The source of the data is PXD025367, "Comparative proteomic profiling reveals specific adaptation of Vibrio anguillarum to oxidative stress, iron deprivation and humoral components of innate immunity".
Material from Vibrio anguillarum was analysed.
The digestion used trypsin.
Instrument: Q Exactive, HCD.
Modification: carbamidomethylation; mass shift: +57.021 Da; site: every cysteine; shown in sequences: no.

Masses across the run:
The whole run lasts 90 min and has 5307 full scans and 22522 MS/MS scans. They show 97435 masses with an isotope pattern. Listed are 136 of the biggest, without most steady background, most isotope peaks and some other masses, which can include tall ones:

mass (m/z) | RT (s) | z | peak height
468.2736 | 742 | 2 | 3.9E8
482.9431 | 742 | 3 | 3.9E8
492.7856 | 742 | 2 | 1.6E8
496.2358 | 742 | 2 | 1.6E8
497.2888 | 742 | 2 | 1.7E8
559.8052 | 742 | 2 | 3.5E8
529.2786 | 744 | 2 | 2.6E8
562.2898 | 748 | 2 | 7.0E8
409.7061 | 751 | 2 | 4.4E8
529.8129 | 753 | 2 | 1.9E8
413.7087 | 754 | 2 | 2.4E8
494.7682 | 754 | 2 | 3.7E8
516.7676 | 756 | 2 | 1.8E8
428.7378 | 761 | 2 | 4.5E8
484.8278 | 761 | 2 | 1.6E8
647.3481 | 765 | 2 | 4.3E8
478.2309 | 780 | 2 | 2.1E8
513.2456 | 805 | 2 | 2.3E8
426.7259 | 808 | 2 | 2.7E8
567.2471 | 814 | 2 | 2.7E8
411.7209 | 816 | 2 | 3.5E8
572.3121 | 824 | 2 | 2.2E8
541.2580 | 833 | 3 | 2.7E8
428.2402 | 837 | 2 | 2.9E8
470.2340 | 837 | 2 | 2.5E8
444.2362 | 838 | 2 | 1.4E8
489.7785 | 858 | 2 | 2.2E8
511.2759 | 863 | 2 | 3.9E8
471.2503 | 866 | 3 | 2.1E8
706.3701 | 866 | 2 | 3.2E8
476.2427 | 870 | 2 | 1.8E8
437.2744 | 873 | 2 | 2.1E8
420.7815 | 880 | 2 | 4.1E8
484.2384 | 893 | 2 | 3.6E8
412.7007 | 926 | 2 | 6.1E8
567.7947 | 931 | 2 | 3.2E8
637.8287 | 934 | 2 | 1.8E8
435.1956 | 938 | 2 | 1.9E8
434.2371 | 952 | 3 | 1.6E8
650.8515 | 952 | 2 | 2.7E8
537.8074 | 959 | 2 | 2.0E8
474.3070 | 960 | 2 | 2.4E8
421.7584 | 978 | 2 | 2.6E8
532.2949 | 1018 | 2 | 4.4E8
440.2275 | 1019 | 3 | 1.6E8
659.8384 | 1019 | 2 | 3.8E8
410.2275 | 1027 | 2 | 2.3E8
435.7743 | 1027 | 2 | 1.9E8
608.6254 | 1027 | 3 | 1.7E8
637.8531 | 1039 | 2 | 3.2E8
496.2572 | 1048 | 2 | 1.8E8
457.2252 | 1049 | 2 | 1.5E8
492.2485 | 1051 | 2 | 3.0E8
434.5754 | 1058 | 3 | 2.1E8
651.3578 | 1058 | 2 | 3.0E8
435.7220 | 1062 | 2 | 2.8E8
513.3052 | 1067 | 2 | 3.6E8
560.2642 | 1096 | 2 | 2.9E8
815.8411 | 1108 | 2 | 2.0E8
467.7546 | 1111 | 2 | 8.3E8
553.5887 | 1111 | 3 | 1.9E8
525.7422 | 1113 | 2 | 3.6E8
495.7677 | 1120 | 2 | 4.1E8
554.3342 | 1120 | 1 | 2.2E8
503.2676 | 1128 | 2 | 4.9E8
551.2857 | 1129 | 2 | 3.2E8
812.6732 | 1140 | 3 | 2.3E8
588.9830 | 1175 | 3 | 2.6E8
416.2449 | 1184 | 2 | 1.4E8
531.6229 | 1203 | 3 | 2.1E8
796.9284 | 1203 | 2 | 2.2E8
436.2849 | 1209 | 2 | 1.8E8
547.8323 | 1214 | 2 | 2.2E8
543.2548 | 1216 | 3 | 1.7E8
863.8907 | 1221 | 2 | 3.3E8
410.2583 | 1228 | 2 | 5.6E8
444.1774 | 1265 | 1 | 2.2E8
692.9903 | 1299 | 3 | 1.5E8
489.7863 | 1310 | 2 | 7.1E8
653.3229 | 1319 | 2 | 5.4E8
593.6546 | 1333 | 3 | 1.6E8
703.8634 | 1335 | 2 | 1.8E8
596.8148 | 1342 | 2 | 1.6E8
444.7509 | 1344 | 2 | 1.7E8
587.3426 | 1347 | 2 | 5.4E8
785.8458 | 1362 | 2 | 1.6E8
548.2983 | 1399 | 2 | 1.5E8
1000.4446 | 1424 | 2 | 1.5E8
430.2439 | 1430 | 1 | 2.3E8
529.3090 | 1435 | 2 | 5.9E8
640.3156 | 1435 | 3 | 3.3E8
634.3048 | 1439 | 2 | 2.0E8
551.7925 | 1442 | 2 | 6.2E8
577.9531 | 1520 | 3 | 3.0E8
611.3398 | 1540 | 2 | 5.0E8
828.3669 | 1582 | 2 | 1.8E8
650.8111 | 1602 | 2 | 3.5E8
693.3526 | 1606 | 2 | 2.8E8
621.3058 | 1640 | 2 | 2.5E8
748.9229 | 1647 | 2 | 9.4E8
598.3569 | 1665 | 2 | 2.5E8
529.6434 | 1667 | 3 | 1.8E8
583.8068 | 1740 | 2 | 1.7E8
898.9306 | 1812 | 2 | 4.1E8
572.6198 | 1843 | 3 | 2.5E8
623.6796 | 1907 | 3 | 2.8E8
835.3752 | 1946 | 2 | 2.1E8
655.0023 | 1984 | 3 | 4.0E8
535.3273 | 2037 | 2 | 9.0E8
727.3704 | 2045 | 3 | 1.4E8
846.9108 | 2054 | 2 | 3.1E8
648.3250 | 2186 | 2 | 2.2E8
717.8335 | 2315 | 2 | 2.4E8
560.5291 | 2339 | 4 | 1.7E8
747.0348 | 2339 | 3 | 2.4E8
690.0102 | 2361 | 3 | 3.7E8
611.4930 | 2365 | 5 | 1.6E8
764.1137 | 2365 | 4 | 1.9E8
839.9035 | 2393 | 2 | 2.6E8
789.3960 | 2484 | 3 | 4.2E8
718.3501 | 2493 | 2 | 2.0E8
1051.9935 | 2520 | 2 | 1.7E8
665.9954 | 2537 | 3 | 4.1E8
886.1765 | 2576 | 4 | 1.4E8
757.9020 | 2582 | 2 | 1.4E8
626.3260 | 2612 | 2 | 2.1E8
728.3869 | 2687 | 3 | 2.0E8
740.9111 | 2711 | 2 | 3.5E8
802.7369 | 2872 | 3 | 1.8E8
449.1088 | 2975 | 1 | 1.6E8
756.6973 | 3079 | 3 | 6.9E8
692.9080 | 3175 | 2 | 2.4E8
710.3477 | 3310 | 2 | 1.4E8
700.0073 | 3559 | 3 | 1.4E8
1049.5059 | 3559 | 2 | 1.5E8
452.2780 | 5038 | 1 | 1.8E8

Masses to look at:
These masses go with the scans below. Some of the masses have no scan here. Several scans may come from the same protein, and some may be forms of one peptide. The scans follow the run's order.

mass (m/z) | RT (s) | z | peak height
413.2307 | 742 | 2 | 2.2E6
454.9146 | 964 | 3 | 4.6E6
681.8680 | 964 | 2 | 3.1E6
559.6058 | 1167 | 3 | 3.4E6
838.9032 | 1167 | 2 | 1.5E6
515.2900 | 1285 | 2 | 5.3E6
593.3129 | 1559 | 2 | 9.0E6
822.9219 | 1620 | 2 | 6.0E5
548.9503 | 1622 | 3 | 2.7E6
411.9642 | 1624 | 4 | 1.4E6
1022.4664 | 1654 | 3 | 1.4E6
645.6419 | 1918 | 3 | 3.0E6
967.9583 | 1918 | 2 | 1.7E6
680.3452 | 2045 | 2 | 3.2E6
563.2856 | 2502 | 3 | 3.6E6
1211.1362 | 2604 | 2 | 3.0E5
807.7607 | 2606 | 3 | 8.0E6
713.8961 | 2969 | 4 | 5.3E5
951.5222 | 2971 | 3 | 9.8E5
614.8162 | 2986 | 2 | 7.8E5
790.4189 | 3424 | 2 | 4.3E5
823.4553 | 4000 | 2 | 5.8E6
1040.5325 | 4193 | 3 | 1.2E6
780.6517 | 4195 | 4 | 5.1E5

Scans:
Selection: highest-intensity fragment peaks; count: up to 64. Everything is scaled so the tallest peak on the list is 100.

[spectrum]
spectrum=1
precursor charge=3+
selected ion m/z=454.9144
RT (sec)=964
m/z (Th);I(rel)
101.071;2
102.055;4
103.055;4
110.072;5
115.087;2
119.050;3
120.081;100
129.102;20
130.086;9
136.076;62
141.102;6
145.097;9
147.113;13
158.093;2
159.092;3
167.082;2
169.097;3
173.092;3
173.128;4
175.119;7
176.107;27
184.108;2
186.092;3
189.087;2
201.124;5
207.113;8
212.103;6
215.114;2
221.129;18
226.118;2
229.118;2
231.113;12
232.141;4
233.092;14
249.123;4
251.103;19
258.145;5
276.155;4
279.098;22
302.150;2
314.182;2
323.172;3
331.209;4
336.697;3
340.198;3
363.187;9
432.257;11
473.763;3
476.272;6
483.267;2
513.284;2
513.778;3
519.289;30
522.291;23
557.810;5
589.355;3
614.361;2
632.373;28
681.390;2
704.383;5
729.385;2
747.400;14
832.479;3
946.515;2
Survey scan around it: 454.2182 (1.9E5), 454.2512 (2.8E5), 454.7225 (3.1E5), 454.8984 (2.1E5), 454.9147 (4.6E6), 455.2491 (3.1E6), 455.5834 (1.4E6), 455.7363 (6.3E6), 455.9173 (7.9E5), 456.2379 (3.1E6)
Fragment ions:
147.113  y1 +K
276.155  y2 +E
363.187  y3 +S
476.272  y4 +L
589.355  y5 +I
704.383  y6 +D
832.479  y7 +K
946.515  y8 +N
473.763  y8(2+)
522.291  y9(2+) +P
557.810  y10(2+) +A
249.123  b2 +FT
129.102  y1-H2O
130.086  y1-NH3
258.145  y2-H2O
173.092  y3-H2O(2+)
513.284  y9-H2O(2+)
513.778  y9-NH3(2+)
231.113  b2-H2O
302.150  b3-H2O
221.129  a2
340.198  PNK internal
681.390  PNKDIL internal
102.055  immonium E
120.081  immonium F
ID: FTAPNKDILSEK 99%
From: S-ribosylhomocysteine lyase (luxS, Q1KMU6)
Apparently also in the isolation window: YDLSTVGR/2 at m/z 455.74, with y1 175.119, y2 232.141, b2 279.098, y3 331.209, y4 432.257, y5 519.289, y6 632.373, y7 747.400

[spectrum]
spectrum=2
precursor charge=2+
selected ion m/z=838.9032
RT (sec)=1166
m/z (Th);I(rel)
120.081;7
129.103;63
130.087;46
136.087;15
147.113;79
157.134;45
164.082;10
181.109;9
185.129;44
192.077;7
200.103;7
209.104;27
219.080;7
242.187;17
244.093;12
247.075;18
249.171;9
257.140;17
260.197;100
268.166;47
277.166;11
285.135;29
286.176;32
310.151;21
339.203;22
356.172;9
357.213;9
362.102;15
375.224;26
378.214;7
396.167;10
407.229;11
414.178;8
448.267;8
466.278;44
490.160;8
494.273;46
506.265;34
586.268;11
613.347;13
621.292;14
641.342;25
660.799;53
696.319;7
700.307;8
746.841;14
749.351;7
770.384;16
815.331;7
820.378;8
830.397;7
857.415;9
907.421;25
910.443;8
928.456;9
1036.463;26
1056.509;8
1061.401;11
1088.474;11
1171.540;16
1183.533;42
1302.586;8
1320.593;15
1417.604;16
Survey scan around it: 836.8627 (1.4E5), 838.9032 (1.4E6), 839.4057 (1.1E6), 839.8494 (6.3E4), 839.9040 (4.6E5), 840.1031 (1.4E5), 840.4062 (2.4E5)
Fragment ions:
147.113  y1 +K
260.197  y2 +L
375.224  y3 +D
506.265  y4 +M
621.292  y5 +D
749.351  y6 +Q
907.421  y8 +SA
1036.463  y9 +E
1183.533  y10 +F
1320.593  y11 +H
660.799  y11(2+)
696.319  y12(2+) +A
746.841  y13(2+) +T
185.129  b2 +AL
286.176  b3 +T
357.213  b4 +A
494.273  b5 +H
641.342  b6 +F
770.384  b7 +E
857.415  b8 +S
928.456  b9 +A
1056.509  b10 +Q
1171.540  b11 +D
586.268  b11(2+)
1302.586  b12 +M
1417.604  b13 +D
129.103  y1-H2O
130.087  y1-NH3
242.187  y2-H2O
268.166  b3-H2O
339.203  b4-H2O
910.443  b9-H2O
700.307  b13-H2O(2+)
157.134  a2
466.278  a5
613.347  a6
181.109  AH-CO internal
200.103  AQ internal
209.104  AH internal
219.080  DM-CO internal
244.093  QD internal
247.075  DM internal
257.140  HF-CO internal
285.135  HF internal
310.151  TAH internal
356.172  AHF internal
362.102  DMD internal
396.167  HFE-H2O internal
414.178  HFE internal
490.160  QDMD internal
120.081  immonium F
ID: ALTAHFESAQDMDLK 99%
From: Glucose-6-phosphate isomerase (pgi, A0AAW4B3J3)

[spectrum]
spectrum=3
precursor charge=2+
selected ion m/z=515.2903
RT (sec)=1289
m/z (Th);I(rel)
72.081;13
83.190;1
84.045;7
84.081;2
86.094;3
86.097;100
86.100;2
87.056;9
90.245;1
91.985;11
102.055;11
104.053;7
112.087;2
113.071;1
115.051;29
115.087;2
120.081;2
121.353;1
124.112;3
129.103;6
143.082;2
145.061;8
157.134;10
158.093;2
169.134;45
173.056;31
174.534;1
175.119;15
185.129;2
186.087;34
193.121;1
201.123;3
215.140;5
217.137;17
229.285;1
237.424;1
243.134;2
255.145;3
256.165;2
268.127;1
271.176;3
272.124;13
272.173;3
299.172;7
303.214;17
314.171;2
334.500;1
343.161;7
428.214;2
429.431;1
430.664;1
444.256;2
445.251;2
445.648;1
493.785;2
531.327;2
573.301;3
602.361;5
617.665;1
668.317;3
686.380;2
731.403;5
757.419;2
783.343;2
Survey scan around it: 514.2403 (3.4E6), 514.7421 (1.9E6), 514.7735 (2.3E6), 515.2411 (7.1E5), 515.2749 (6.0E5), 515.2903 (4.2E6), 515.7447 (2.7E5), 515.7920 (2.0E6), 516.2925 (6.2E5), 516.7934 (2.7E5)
Fragment ions: no assignments
ID: no reliable match

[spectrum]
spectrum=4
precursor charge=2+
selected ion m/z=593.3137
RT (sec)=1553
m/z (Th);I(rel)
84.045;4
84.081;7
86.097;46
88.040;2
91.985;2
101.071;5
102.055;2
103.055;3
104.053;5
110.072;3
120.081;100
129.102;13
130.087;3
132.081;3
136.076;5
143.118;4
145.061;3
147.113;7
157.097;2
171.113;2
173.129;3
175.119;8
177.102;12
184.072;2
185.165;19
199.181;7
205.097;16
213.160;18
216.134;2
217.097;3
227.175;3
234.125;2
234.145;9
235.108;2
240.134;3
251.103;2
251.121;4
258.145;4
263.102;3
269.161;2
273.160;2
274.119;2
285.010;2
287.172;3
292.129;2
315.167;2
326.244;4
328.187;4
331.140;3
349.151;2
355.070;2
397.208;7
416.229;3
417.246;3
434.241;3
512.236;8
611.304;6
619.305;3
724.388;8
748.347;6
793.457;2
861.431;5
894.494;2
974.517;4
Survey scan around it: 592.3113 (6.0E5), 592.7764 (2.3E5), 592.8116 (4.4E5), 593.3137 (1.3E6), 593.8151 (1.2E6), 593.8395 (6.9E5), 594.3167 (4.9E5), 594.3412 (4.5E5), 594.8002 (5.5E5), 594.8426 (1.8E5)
Fragment ions:
147.113  y1 +K
234.145  y2 +S
397.208  y3 +Y
512.236  y4 +D
611.304  y5 +V
724.388  y6 +L
894.494  y8 +GI
205.097  b2 +FG
292.129  b3 +S
349.151  b4 +G
129.102  y1-H2O
130.087  y1-NH3
216.134  y2-H2O
274.119  b3-H2O
331.140  b4-H2O
177.102  a2
143.118  GI-CO internal
145.061  GS internal
171.113  GI internal
185.165  LV-CO internal
199.181  IL-CO internal
213.160  LV internal
227.175  IL internal
240.134  SGI-H2O internal
251.103  YS internal
258.145  SGI internal
315.167  GSGI internal
326.244  ILV internal
328.187  LVD internal
84.081  immonium K-NH3
86.097  immonium L/I
88.040  immonium D
120.081  immonium F
136.076  immonium Y
ID: FGSGILVDYSK 99%
From: Glucose-6-phosphate isomerase (pgi, A0AAW4B3J3)

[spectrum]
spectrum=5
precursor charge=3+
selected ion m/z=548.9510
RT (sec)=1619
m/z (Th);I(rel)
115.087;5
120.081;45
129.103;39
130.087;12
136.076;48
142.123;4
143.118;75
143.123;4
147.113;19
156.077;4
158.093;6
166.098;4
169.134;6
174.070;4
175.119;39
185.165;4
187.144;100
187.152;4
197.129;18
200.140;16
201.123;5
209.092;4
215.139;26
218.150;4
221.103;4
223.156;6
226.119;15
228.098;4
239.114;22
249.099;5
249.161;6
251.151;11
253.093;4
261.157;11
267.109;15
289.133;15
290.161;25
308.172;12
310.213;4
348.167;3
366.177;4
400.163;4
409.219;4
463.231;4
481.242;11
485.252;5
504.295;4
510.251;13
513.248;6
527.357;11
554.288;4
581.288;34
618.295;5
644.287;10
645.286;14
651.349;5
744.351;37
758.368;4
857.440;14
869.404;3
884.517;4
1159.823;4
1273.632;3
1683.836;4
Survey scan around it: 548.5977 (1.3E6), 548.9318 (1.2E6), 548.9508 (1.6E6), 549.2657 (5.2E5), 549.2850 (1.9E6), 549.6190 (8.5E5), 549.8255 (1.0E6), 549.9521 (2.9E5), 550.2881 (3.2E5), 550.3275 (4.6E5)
Fragment ions:
175.119  y1 +R
510.251  y4 +GFM
581.288  y5 +A
744.351  y6 +Y
857.440  y7 +L
308.172  b3 +GIH
409.219  b4 +T
651.349  b6 +LE
158.093  y1-NH3
289.133  y2-NH3
290.161  b3-H2O
504.295  b5-H2O
143.118  a2
187.144  TL-CO internal
197.129  TL-H2O internal
215.139  TL internal
221.103  HT-H2O internal
223.156  IH-CO internal
239.114  HT internal
249.099  EH-H2O internal
251.151  IH internal
267.109  EH internal
481.242  HTLE internal
485.252  HLYA internal
120.081  immonium F
136.076  immonium Y
ID: GIHTLEHLYAGFMR 99%
From: S-ribosylhomocysteine lyase (luxS, Q1KMU6)

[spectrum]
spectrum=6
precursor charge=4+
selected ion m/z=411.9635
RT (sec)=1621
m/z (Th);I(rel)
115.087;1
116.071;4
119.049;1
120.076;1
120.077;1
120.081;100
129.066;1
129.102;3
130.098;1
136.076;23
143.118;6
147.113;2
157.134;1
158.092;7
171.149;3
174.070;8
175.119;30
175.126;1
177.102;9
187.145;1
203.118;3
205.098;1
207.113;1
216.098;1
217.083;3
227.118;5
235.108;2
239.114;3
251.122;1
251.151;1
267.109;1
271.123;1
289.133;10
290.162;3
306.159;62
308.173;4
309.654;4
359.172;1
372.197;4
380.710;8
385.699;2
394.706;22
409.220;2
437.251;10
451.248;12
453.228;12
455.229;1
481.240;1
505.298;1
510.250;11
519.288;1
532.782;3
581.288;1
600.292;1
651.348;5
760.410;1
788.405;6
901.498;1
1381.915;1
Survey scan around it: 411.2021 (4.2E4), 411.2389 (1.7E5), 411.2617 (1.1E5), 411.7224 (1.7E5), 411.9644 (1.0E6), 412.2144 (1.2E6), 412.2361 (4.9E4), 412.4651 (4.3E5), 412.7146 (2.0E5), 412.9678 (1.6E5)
Same neutral mass as scan 5, in a different charge state and at about the same time. Shared peaks include scan 5's b3, b4, b6, y1, y4 and y5.
Fragment ions:
175.119  y1 +R
306.159  y2 +M
453.228  y3 +F
227.118  y3(2+)
510.250  y4 +G
581.288  y5 +A
308.173  b3 +GIH
409.220  b4 +T
651.348  b6 +LE
788.405  b7 +H
394.706  b7(2+)
901.498  b8 +L
451.248  b8(2+)
532.782  b9(2+) +Y
158.092  y1-NH3
289.133  y2-NH3
290.162  b3-H2O
385.699  b7-H2O(2+)
143.118  a2
760.410  a7
129.066  AG internal
177.102  GF-CO internal
205.098  GF internal
207.113  YA-CO internal
235.108  YA internal
239.114  HT internal
251.151  IH internal
267.109  EH internal
481.240  HTLE internal
120.081  immonium F
136.076  immonium Y
ID: GIHTLEHLYAGFMR 99%
From: S-ribosylhomocysteine lyase (luxS, Q1KMU6)

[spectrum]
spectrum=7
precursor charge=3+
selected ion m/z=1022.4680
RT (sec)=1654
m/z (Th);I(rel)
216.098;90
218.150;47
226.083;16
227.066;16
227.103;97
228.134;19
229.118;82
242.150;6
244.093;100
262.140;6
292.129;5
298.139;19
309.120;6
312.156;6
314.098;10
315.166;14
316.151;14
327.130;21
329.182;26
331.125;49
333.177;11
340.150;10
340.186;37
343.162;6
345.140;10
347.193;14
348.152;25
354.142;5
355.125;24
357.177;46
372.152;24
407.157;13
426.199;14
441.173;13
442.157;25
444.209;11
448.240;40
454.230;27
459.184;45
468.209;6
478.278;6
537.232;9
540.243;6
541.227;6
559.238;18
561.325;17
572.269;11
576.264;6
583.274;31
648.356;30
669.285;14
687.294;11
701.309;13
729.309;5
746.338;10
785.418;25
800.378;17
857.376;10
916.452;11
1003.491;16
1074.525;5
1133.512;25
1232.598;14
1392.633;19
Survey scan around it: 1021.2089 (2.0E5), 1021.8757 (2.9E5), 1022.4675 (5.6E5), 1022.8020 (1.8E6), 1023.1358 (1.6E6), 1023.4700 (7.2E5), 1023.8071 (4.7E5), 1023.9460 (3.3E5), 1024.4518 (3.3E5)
Fragment ions:
218.150  y2 +AK
347.193  y3 +E
448.240  y4 +T
561.325  y5 +L
648.356  y6 +S
785.418  y7 +H
916.452  y8 +M
1003.491  y9 +S
1074.525  y10 +A
1232.598  y12 +GT
1392.633  y13 +C
1133.512  y20(2+)
229.118  b2 +VE
316.151  b3 +S
444.209  b4 +Q
559.238  b5 +D
687.294  b6 +Q
800.378  b7 +I
329.182  y3-H2O
298.139  b3-H2O
426.199  b4-H2O
541.227  b5-H2O
669.285  b6-H2O
327.130  ESQ-H2O internal
331.125  SQD internal
340.186  IPE internal
345.140  ESQ internal
357.177  DQI internal
372.152  QDQ internal
407.157  NEY internal
454.230  DQIP internal
459.184  SQDQ internal
583.274  PELNE internal
746.338  PELNEY internal
ID: VESQDQIPELNEYQCGTASMHSLTEAK 99%
From: S-ribosylhomocysteine lyase (luxS, Q1KMU6)

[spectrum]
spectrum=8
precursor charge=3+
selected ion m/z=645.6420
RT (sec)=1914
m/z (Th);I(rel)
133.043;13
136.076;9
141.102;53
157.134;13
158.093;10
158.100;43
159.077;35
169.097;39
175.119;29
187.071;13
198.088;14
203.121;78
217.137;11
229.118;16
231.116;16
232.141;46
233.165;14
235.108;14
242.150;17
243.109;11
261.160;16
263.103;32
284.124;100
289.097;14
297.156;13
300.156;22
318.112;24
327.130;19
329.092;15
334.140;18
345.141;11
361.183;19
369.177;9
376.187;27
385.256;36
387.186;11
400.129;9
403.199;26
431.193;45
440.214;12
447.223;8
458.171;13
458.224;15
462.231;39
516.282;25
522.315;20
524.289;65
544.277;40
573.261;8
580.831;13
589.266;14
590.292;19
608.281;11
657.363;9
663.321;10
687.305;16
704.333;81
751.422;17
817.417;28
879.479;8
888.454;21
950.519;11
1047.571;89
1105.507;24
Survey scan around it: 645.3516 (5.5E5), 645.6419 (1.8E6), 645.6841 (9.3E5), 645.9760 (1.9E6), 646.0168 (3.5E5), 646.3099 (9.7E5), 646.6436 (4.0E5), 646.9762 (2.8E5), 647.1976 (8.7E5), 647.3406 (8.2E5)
Fragment ions:
175.119  y1 +R
232.141  y2 +G
361.183  y3 +E
462.231  y4 +T
590.292  y5 +Q
704.333  y6 +N
817.417  y7 +I
888.454  y8 +A
1105.507  y10 +GC
159.077  b2 +SA
387.186  b4 +ID
458.224  b5 +A
589.266  b6 +M
158.093  y1-NH3
573.261  y5-NH3
687.305  y6-NH3
608.281  y11-H2O(2+)
369.177  b4-H2O
440.214  b5-H2O
289.097  GCA internal
300.156  AID internal
318.112  DAM internal
431.193  IDAM internal
133.043  immonium C(cam)
ID: SAIDAMLQGCAINQTEGR 99%
From: Glucose-6-phosphate isomerase (pgi, A0AAW4B3J3)
Apparently also in the isolation window: MVPADFLIPAQTQHPIR/3 at m/z 645.35, with b2 231.116, y3 385.256, y4 522.315, y6 751.422, y7 879.479, y8 950.519, y9 1047.571

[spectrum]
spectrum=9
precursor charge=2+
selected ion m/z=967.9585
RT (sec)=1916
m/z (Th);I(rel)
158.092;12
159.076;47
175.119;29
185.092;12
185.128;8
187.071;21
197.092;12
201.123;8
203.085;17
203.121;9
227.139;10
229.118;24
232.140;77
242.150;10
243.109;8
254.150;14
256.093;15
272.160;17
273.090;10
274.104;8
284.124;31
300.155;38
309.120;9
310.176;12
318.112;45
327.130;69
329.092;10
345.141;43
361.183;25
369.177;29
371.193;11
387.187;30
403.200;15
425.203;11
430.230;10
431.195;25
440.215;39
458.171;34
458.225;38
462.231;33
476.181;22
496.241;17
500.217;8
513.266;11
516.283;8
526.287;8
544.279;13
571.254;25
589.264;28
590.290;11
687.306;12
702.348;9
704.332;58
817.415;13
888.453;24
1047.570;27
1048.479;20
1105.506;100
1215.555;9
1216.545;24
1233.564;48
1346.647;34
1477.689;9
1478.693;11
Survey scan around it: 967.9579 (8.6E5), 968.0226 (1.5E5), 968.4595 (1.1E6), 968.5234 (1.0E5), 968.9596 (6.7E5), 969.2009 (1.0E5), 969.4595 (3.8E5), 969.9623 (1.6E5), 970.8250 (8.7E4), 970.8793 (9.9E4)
The same neutral mass as scan 8, at another charge and at about the same time. Shared peaks include that scan's y2, y3, y4, y5, y6, y7, y8 and y10.
Fragment ions:
175.119  y1 +R
232.140  y2 +G
361.183  y3 +E
462.231  y4 +T
590.290  y5 +Q
704.332  y6 +N
817.415  y7 +I
888.453  y8 +A
1048.479  y9 +C
1105.506  y10 +G
1233.564  y11 +Q
1346.647  y12 +L
1477.689  y13 +M
159.076  b2 +SA
272.160  b3 +I
387.187  b4 +D
458.225  b5 +A
589.264  b6 +M
702.348  b7 +L
158.092  y1-NH3
687.306  y6-NH3
1215.555  y11-H2O
1216.545  y11-NH3
254.150  b3-H2O
369.177  b4-H2O
440.215  b5-H2O
571.254  b6-H2O
430.230  a5
185.128  AI internal
187.071  DA internal
201.123  ID-CO internal
203.085  AM internal
229.118  ID internal
242.150  LQ internal
243.109  NQ internal
300.155  AID internal
318.112  DAM internal
371.193  AIDA internal
431.195  IDAM internal
1478.693  y13 13C
ID: SAIDAMLQGCAINQTEGR 99%
From: Glucose-6-phosphate isomerase (pgi, A0AAW4B3J3)

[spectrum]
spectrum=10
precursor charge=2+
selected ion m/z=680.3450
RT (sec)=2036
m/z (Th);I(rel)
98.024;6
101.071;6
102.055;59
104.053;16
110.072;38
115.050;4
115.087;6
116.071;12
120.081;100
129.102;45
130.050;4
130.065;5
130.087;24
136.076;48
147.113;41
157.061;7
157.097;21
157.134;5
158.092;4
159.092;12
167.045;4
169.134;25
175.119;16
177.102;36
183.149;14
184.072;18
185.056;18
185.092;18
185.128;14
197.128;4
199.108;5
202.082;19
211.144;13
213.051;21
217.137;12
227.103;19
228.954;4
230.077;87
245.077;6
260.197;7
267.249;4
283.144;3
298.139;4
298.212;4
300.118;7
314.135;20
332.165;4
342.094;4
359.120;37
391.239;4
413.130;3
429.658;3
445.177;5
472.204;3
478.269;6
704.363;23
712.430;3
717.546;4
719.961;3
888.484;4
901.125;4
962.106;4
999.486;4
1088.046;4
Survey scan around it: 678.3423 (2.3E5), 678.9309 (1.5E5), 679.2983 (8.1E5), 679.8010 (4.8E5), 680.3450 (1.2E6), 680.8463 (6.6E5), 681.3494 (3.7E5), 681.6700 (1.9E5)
Fragment ions:
147.113  y1 +K
260.197  y2 +L
391.239  y3 +M
478.269  y4 +S
704.363  y6 +PE
888.484  y8 +AL
230.077  b2 +ND
359.120  b3 +E
472.204  b4 +L
129.102  y1-H2O
130.087  y1-NH3
213.051  b2-NH3
342.094  b3-NH3
202.082  a2
298.212  LAL internal
314.135  PES internal
332.165  SML internal
445.177  PESM internal
102.055  immonium E
104.053  immonium M
ID: NDELALPESMLK 99%
From: S-ribosylhomocysteine lyase (luxS, Q1KMU6)

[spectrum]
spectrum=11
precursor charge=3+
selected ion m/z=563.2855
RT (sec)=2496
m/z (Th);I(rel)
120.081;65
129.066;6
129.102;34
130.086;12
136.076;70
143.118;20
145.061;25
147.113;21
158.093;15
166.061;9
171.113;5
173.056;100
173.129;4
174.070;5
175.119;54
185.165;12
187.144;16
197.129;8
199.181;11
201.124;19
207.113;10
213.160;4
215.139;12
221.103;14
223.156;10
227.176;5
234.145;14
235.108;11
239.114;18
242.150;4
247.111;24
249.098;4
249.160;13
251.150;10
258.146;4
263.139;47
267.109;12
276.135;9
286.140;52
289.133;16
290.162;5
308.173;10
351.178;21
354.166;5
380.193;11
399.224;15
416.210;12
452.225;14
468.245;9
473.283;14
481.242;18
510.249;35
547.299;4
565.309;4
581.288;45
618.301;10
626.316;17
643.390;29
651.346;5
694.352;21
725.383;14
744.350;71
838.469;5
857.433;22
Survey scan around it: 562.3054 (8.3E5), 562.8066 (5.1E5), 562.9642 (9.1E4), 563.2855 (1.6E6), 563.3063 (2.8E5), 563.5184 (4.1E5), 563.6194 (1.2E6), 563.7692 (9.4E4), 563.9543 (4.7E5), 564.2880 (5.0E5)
Compared with scan 5, this peptide measures about 43.00 Da heavier. Recurring here: that scan's y1, y4, y5, y6 and y7. Moved by the same mass: scan 5's b3 to 351.178, b4 to 452.225, b6 to 694.352.
Fragment ions:
175.119  y1 +R
510.249  y4 +GFM
581.288  y5 +A
744.350  y6 +Y
857.433  y7 +L
351.178  b3 +[Carbamyl]-GIH
452.225  b4 +T
565.309  b5 +L
694.352  b6 +E
416.210  b7(2+) +H
158.093  y1-NH3
289.133  y2-NH3
547.299  b5-H2O
129.066  AG internal
187.144  TL-CO internal
197.129  TL-H2O internal
207.113  YA-CO internal
215.139  TL internal
221.103  HT-H2O internal
223.156  IH-CO internal
235.108  YA internal
239.114  HT internal
249.098  EH-H2O internal
251.150  IH internal
267.109  EH internal
276.135  AGF internal
380.193  LEH internal
481.242  HTLE internal
120.081  immonium F
136.076  immonium Y
ID: [Carbamyl]-GIHTLEHLYAGFMR 70%; other 30%
From: S-ribosylhomocysteine lyase (luxS, Q1KMU6), if the peptide is right

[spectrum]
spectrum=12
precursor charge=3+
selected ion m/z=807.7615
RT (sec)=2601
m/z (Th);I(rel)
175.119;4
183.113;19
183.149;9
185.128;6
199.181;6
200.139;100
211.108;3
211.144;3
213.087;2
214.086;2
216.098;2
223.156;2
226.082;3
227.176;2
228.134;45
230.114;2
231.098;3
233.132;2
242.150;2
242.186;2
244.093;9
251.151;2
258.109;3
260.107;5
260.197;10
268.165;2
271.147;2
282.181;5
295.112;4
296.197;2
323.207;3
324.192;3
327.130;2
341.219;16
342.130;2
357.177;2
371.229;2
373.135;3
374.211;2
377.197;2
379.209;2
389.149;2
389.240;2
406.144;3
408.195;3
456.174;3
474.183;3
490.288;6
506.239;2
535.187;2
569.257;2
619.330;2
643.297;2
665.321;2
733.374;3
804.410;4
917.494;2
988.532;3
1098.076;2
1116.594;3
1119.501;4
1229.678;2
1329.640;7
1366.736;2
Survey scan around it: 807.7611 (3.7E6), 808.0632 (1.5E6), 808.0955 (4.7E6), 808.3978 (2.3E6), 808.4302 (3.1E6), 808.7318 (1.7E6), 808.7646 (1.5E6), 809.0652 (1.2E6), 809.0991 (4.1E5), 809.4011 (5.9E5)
Fragment ions:
260.197  y2 +LK
389.240  y3 +E
490.288  y4 +T
619.330  y5 +E
733.374  y6 +N
804.410  y7 +A
917.494  y8 +L
988.532  y9 +A
1116.594  y10 +Q
1229.678  y11 +L
1366.736  y12 +H
228.134  b2 +NL
341.219  b3 +I
242.186  y2-H2O
371.229  y3-H2O
211.108  b2-NH3
323.207  b3-H2O
324.192  b3-NH3
200.139  a2
199.181  LI-CO internal
213.087  ET-H2O internal
216.098  NE-CO internal
223.156  HL-CO internal
226.082  NE-H2O internal
227.176  LI internal
231.098  ET internal
242.150  LQ internal
244.093  NE internal
251.151  HL internal
357.177  INE internal
373.135  NEE internal
379.209  LQH internal
474.183  NEET internal
ID: NLINEETLQHLQALANETELK 99%
From: Glucose-6-phosphate isomerase (pgi, A0AAW4B3J3)
Apparently also in the isolation window: LAMQEFM[Oxidation]ILPIGASNFHEAMR/3 at m/z 808.06, with y1 175.119, b2 185.128, y3 377.197, y4 506.239, y5 643.297, y10 1119.501, y12 1329.640

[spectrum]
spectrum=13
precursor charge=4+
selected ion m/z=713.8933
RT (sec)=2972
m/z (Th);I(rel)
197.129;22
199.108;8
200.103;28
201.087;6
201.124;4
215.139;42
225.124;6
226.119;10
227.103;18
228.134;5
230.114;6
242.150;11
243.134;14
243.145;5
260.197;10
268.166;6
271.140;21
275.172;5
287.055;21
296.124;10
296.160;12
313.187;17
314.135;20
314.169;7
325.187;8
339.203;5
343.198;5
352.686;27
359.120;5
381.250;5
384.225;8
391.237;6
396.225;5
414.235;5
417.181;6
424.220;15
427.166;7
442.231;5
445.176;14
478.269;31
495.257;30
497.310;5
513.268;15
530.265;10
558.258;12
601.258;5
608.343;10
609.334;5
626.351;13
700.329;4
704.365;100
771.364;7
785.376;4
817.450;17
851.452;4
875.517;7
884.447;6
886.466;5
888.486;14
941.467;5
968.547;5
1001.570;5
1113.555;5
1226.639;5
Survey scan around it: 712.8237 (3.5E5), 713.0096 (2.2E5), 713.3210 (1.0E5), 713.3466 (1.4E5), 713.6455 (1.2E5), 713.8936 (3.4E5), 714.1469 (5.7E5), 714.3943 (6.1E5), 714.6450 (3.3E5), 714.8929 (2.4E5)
Against scan 10, this peptide measures about 1492.87 Da heavier. The peaks in common include scan 10's y2, y3, y4, y6 and y8.
Fragment ions:
260.197  y2 +LK
391.237  y3 +M
478.269  y4 +S
704.365  y6 +PE
352.686  y6(2+)
817.450  y7 +L
888.486  y8 +A
1001.570  y9 +L
886.466  y16(2+)
243.134  b2 +EI
314.169  b3 +A
442.231  b4 +Q
513.268  b5 +A
626.351  b6 +I
968.547  b10
225.124  b2-H2O
296.160  b3-H2O
424.220  b4-H2O
495.257  b5-H2O
608.343  b6-H2O
215.139  a2
414.235  a4
199.108  PE-CO internal
200.103  AQ internal
227.103  PE internal
230.114  TAG internal
242.150  AGI internal
243.145  NK internal
271.140  AQA internal
296.124  PES-H2O internal
313.187  IAQ internal
314.135  PES internal
343.198  ITAG internal
359.120  NDE internal
384.225  IAQA internal
445.176  PESM internal
558.258  PESML internal
ID: EIAQAIITAGIAVNKNDELALPESMLK 99%
From: S-ribosylhomocysteine lyase (luxS, Q1KMU6)

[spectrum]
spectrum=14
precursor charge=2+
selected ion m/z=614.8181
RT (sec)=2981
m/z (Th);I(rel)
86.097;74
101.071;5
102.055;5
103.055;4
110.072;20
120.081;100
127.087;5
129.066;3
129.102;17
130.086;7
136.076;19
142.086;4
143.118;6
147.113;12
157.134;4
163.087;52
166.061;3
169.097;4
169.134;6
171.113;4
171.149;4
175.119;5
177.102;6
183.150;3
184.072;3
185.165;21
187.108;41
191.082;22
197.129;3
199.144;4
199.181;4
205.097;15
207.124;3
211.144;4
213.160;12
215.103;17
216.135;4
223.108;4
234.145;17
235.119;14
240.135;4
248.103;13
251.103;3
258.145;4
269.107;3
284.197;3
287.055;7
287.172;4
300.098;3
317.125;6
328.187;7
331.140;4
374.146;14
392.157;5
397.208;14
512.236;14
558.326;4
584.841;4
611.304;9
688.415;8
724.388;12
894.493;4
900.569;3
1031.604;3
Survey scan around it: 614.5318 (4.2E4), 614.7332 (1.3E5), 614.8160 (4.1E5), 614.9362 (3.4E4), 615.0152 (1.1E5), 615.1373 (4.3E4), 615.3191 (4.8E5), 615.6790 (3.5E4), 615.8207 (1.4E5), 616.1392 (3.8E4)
Against scan 4, this peptide measures about 43.01 Da heavier. The peaks in common include scan 4's y1, y2, y3, y4, y5, y6 and y8. Moved by the same mass: scan 4's b2 to 248.103, b4 to 392.157.
Fragment ions:
147.113  y1 +K
234.145  y2 +S
397.208  y3 +Y
512.236  y4 +D
611.304  y5 +V
724.388  y6 +L
894.493  y8 +GI
191.082  b1 +[Carbamyl]-F
248.103  b2 +G
392.157  b4 +SG
129.102  y1-H2O
130.086  y1-NH3
216.135  y2-H2O
317.125  b3-H2O
374.146  b4-H2O
163.087  a1
143.118  GI-CO internal
171.113  GI internal
185.165  LV-CO internal
187.108  VD-CO internal
213.160  LV internal
215.103  VD internal
223.108  YS-CO internal
240.135  SGI-H2O internal
251.103  YS internal
258.145  SGI internal
284.197  GIL internal
328.187  LVD internal
86.097  immonium L/I
120.081  immonium F
136.076  immonium Y
ID: [Carbamyl]-FGSGILVDYSK 90%
From: Glucose-6-phosphate isomerase (pgi, A0AAW4B3J3)

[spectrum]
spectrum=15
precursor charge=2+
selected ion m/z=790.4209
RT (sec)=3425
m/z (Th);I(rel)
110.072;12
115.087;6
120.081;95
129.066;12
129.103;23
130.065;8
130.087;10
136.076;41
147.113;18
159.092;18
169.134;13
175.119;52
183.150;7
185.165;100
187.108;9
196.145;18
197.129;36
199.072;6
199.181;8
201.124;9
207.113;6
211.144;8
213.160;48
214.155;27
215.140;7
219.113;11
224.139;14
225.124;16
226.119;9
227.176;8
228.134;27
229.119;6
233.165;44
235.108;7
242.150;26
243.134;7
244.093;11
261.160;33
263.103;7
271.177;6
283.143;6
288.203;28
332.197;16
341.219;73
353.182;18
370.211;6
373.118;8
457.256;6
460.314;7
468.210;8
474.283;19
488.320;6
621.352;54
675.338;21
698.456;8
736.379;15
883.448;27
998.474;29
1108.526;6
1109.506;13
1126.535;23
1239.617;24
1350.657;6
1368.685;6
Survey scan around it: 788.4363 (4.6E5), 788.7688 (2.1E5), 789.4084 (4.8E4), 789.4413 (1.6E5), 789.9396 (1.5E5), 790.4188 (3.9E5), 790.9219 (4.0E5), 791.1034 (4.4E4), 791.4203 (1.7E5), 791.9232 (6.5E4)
Fragment ions:
175.119  y1 +R
288.203  y2 +L
474.283  y3 +W
621.352  y4 +F
736.379  y5 +D
883.448  y6 +F
998.474  y7 +D
1126.535  y8 +Q
1239.617  y9 +L
213.160  b2 +LV
341.219  b3 +Q
271.177  y2-NH3
457.256  y3-NH3
1108.526  y8-H2O
1109.506  y8-NH3
1350.657  y10-NH3
675.338  y10-H2O(2+)
185.165  a2
214.155  QL-CO internal
228.134  VQ internal
235.108  DF-CO internal
242.150  QL internal
244.093  QD internal
263.103  DF internal
370.211  QLQ internal
120.081  immonium F
159.092  immonium W
ID: LVQLQDFDFWLR 99%
From: Glycosyltransferase (PL14_07265, A0ABD4QTD8)

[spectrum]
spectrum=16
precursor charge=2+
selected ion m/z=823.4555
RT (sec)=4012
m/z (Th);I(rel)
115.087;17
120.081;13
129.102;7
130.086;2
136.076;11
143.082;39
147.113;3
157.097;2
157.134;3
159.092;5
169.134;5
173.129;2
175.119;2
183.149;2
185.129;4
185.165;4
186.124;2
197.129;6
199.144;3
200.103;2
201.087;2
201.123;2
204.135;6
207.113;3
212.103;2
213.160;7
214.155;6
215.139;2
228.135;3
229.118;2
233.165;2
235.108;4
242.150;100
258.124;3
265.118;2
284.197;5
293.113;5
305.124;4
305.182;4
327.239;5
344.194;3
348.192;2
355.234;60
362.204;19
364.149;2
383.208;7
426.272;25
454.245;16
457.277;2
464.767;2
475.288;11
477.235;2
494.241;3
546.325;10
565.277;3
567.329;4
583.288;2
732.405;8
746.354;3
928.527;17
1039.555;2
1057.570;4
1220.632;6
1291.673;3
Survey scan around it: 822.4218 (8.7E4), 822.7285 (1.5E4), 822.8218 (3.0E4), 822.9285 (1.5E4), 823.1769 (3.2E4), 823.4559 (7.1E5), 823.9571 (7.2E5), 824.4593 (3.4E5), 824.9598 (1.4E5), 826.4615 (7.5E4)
Fragment ions: no assignments
ID: unassigned

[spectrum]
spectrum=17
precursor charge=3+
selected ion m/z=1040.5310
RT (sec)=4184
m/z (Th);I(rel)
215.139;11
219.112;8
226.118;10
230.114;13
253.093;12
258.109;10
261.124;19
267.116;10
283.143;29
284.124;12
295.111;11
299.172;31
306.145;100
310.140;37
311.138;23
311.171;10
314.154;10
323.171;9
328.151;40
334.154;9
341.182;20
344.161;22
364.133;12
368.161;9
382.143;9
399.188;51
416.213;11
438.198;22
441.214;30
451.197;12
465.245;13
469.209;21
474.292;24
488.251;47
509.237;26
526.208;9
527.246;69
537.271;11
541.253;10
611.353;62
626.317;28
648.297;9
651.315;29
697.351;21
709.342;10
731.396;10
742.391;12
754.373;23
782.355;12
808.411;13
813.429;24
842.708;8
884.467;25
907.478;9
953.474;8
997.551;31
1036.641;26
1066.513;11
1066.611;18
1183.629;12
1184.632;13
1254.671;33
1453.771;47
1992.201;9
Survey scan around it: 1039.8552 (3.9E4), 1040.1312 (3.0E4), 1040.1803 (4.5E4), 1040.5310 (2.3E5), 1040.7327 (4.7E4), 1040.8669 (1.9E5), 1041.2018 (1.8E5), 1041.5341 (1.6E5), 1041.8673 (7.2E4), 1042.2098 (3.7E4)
Fragment ions:
474.292  y4
611.353  y5 +H
742.391  y6 +M
813.429  y7 +A
884.467  y8 +A
997.551  y9 +L
1183.629  y10 +W
1254.671  y11 +A
1453.771  y13 +AQ
306.145  b3 +TGF
469.209  b4 +Y
451.197  b4-H2O
782.355  b7-H2O
441.214  a4
226.118  GAP internal
299.172  AQV internal
310.140  PTE-H2O internal
328.151  PTE internal
364.133  YMS-H2O internal
368.161  GFY internal
382.143  YMS internal
399.188  APTE internal
465.245  HDVL internal
527.246  PTEAQ internal
626.317  PTEAQV internal
1184.632  y10 13C
ID: TGFYMSLIGAPTEAQVAQAWLAAMHDVLK 90%
From: S-ribosylhomocysteine lyase (luxS, Q1KMU6)

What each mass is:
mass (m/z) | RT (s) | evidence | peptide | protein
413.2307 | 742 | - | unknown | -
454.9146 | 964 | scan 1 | FTAPNKDILSEK | luxS
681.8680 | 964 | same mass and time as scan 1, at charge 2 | FTAPNKDILSEK | luxS
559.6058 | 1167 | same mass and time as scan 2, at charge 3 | ALTAHFESAQDMDLK | pgi
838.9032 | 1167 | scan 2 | ALTAHFESAQDMDLK | pgi
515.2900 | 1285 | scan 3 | unknown | -
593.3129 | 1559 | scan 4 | FGSGILVDYSK | pgi
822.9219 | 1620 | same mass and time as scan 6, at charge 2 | GIHTLEHLYAGFMR | luxS
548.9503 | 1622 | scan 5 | GIHTLEHLYAGFMR | luxS
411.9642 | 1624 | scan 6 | GIHTLEHLYAGFMR | luxS
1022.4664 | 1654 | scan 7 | VESQDQIPELNEYQCGTASMHSLTEAK | luxS
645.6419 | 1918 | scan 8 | SAIDAMLQGCAINQTEGR | pgi
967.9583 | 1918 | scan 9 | SAIDAMLQGCAINQTEGR | pgi
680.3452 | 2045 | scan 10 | NDELALPESMLK | luxS
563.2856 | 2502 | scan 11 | [Carbamyl]-GIHTLEHLYAGFMR (uncertain) | luxS, if the peptide is right
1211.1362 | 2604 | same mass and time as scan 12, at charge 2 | NLINEETLQHLQALANETELK | pgi
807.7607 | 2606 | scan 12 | NLINEETLQHLQALANETELK | pgi
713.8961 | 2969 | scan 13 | EIAQAIITAGIAVNKNDELALPESMLK | luxS
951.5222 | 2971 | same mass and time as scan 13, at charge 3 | EIAQAIITAGIAVNKNDELALPESMLK | luxS
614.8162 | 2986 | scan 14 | [Carbamyl]-FGSGILVDYSK | pgi
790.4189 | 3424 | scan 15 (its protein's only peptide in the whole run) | LVQLQDFDFWLR | Glycosyltransferase (A0ABD4QTD8) (rests on one peptide)
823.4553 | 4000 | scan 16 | unknown | -
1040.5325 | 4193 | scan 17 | TGFYMSLIGAPTEAQVAQAWLAAMHDVLK | luxS
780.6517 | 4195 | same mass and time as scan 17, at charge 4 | TGFYMSLIGAPTEAQVAQAWLAAMHDVLK | luxS

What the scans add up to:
- Scans 1, 5, 6, 7, 10, 13 and 17: 6 peptides of S-ribosylhomocysteine lyase (luxS, Q1KMU6). These scans cover residues 40-65 and 85-167 of its 172 residues. Scan 11 may belong here too.
- Scans 2, 4, 8, 9, 12 and 14: 4 peptides of Glucose-6-phosphate isomerase (pgi, A0AAW4B3J3). These scans cover residues 15-29 and 46-95 of its 550 residues.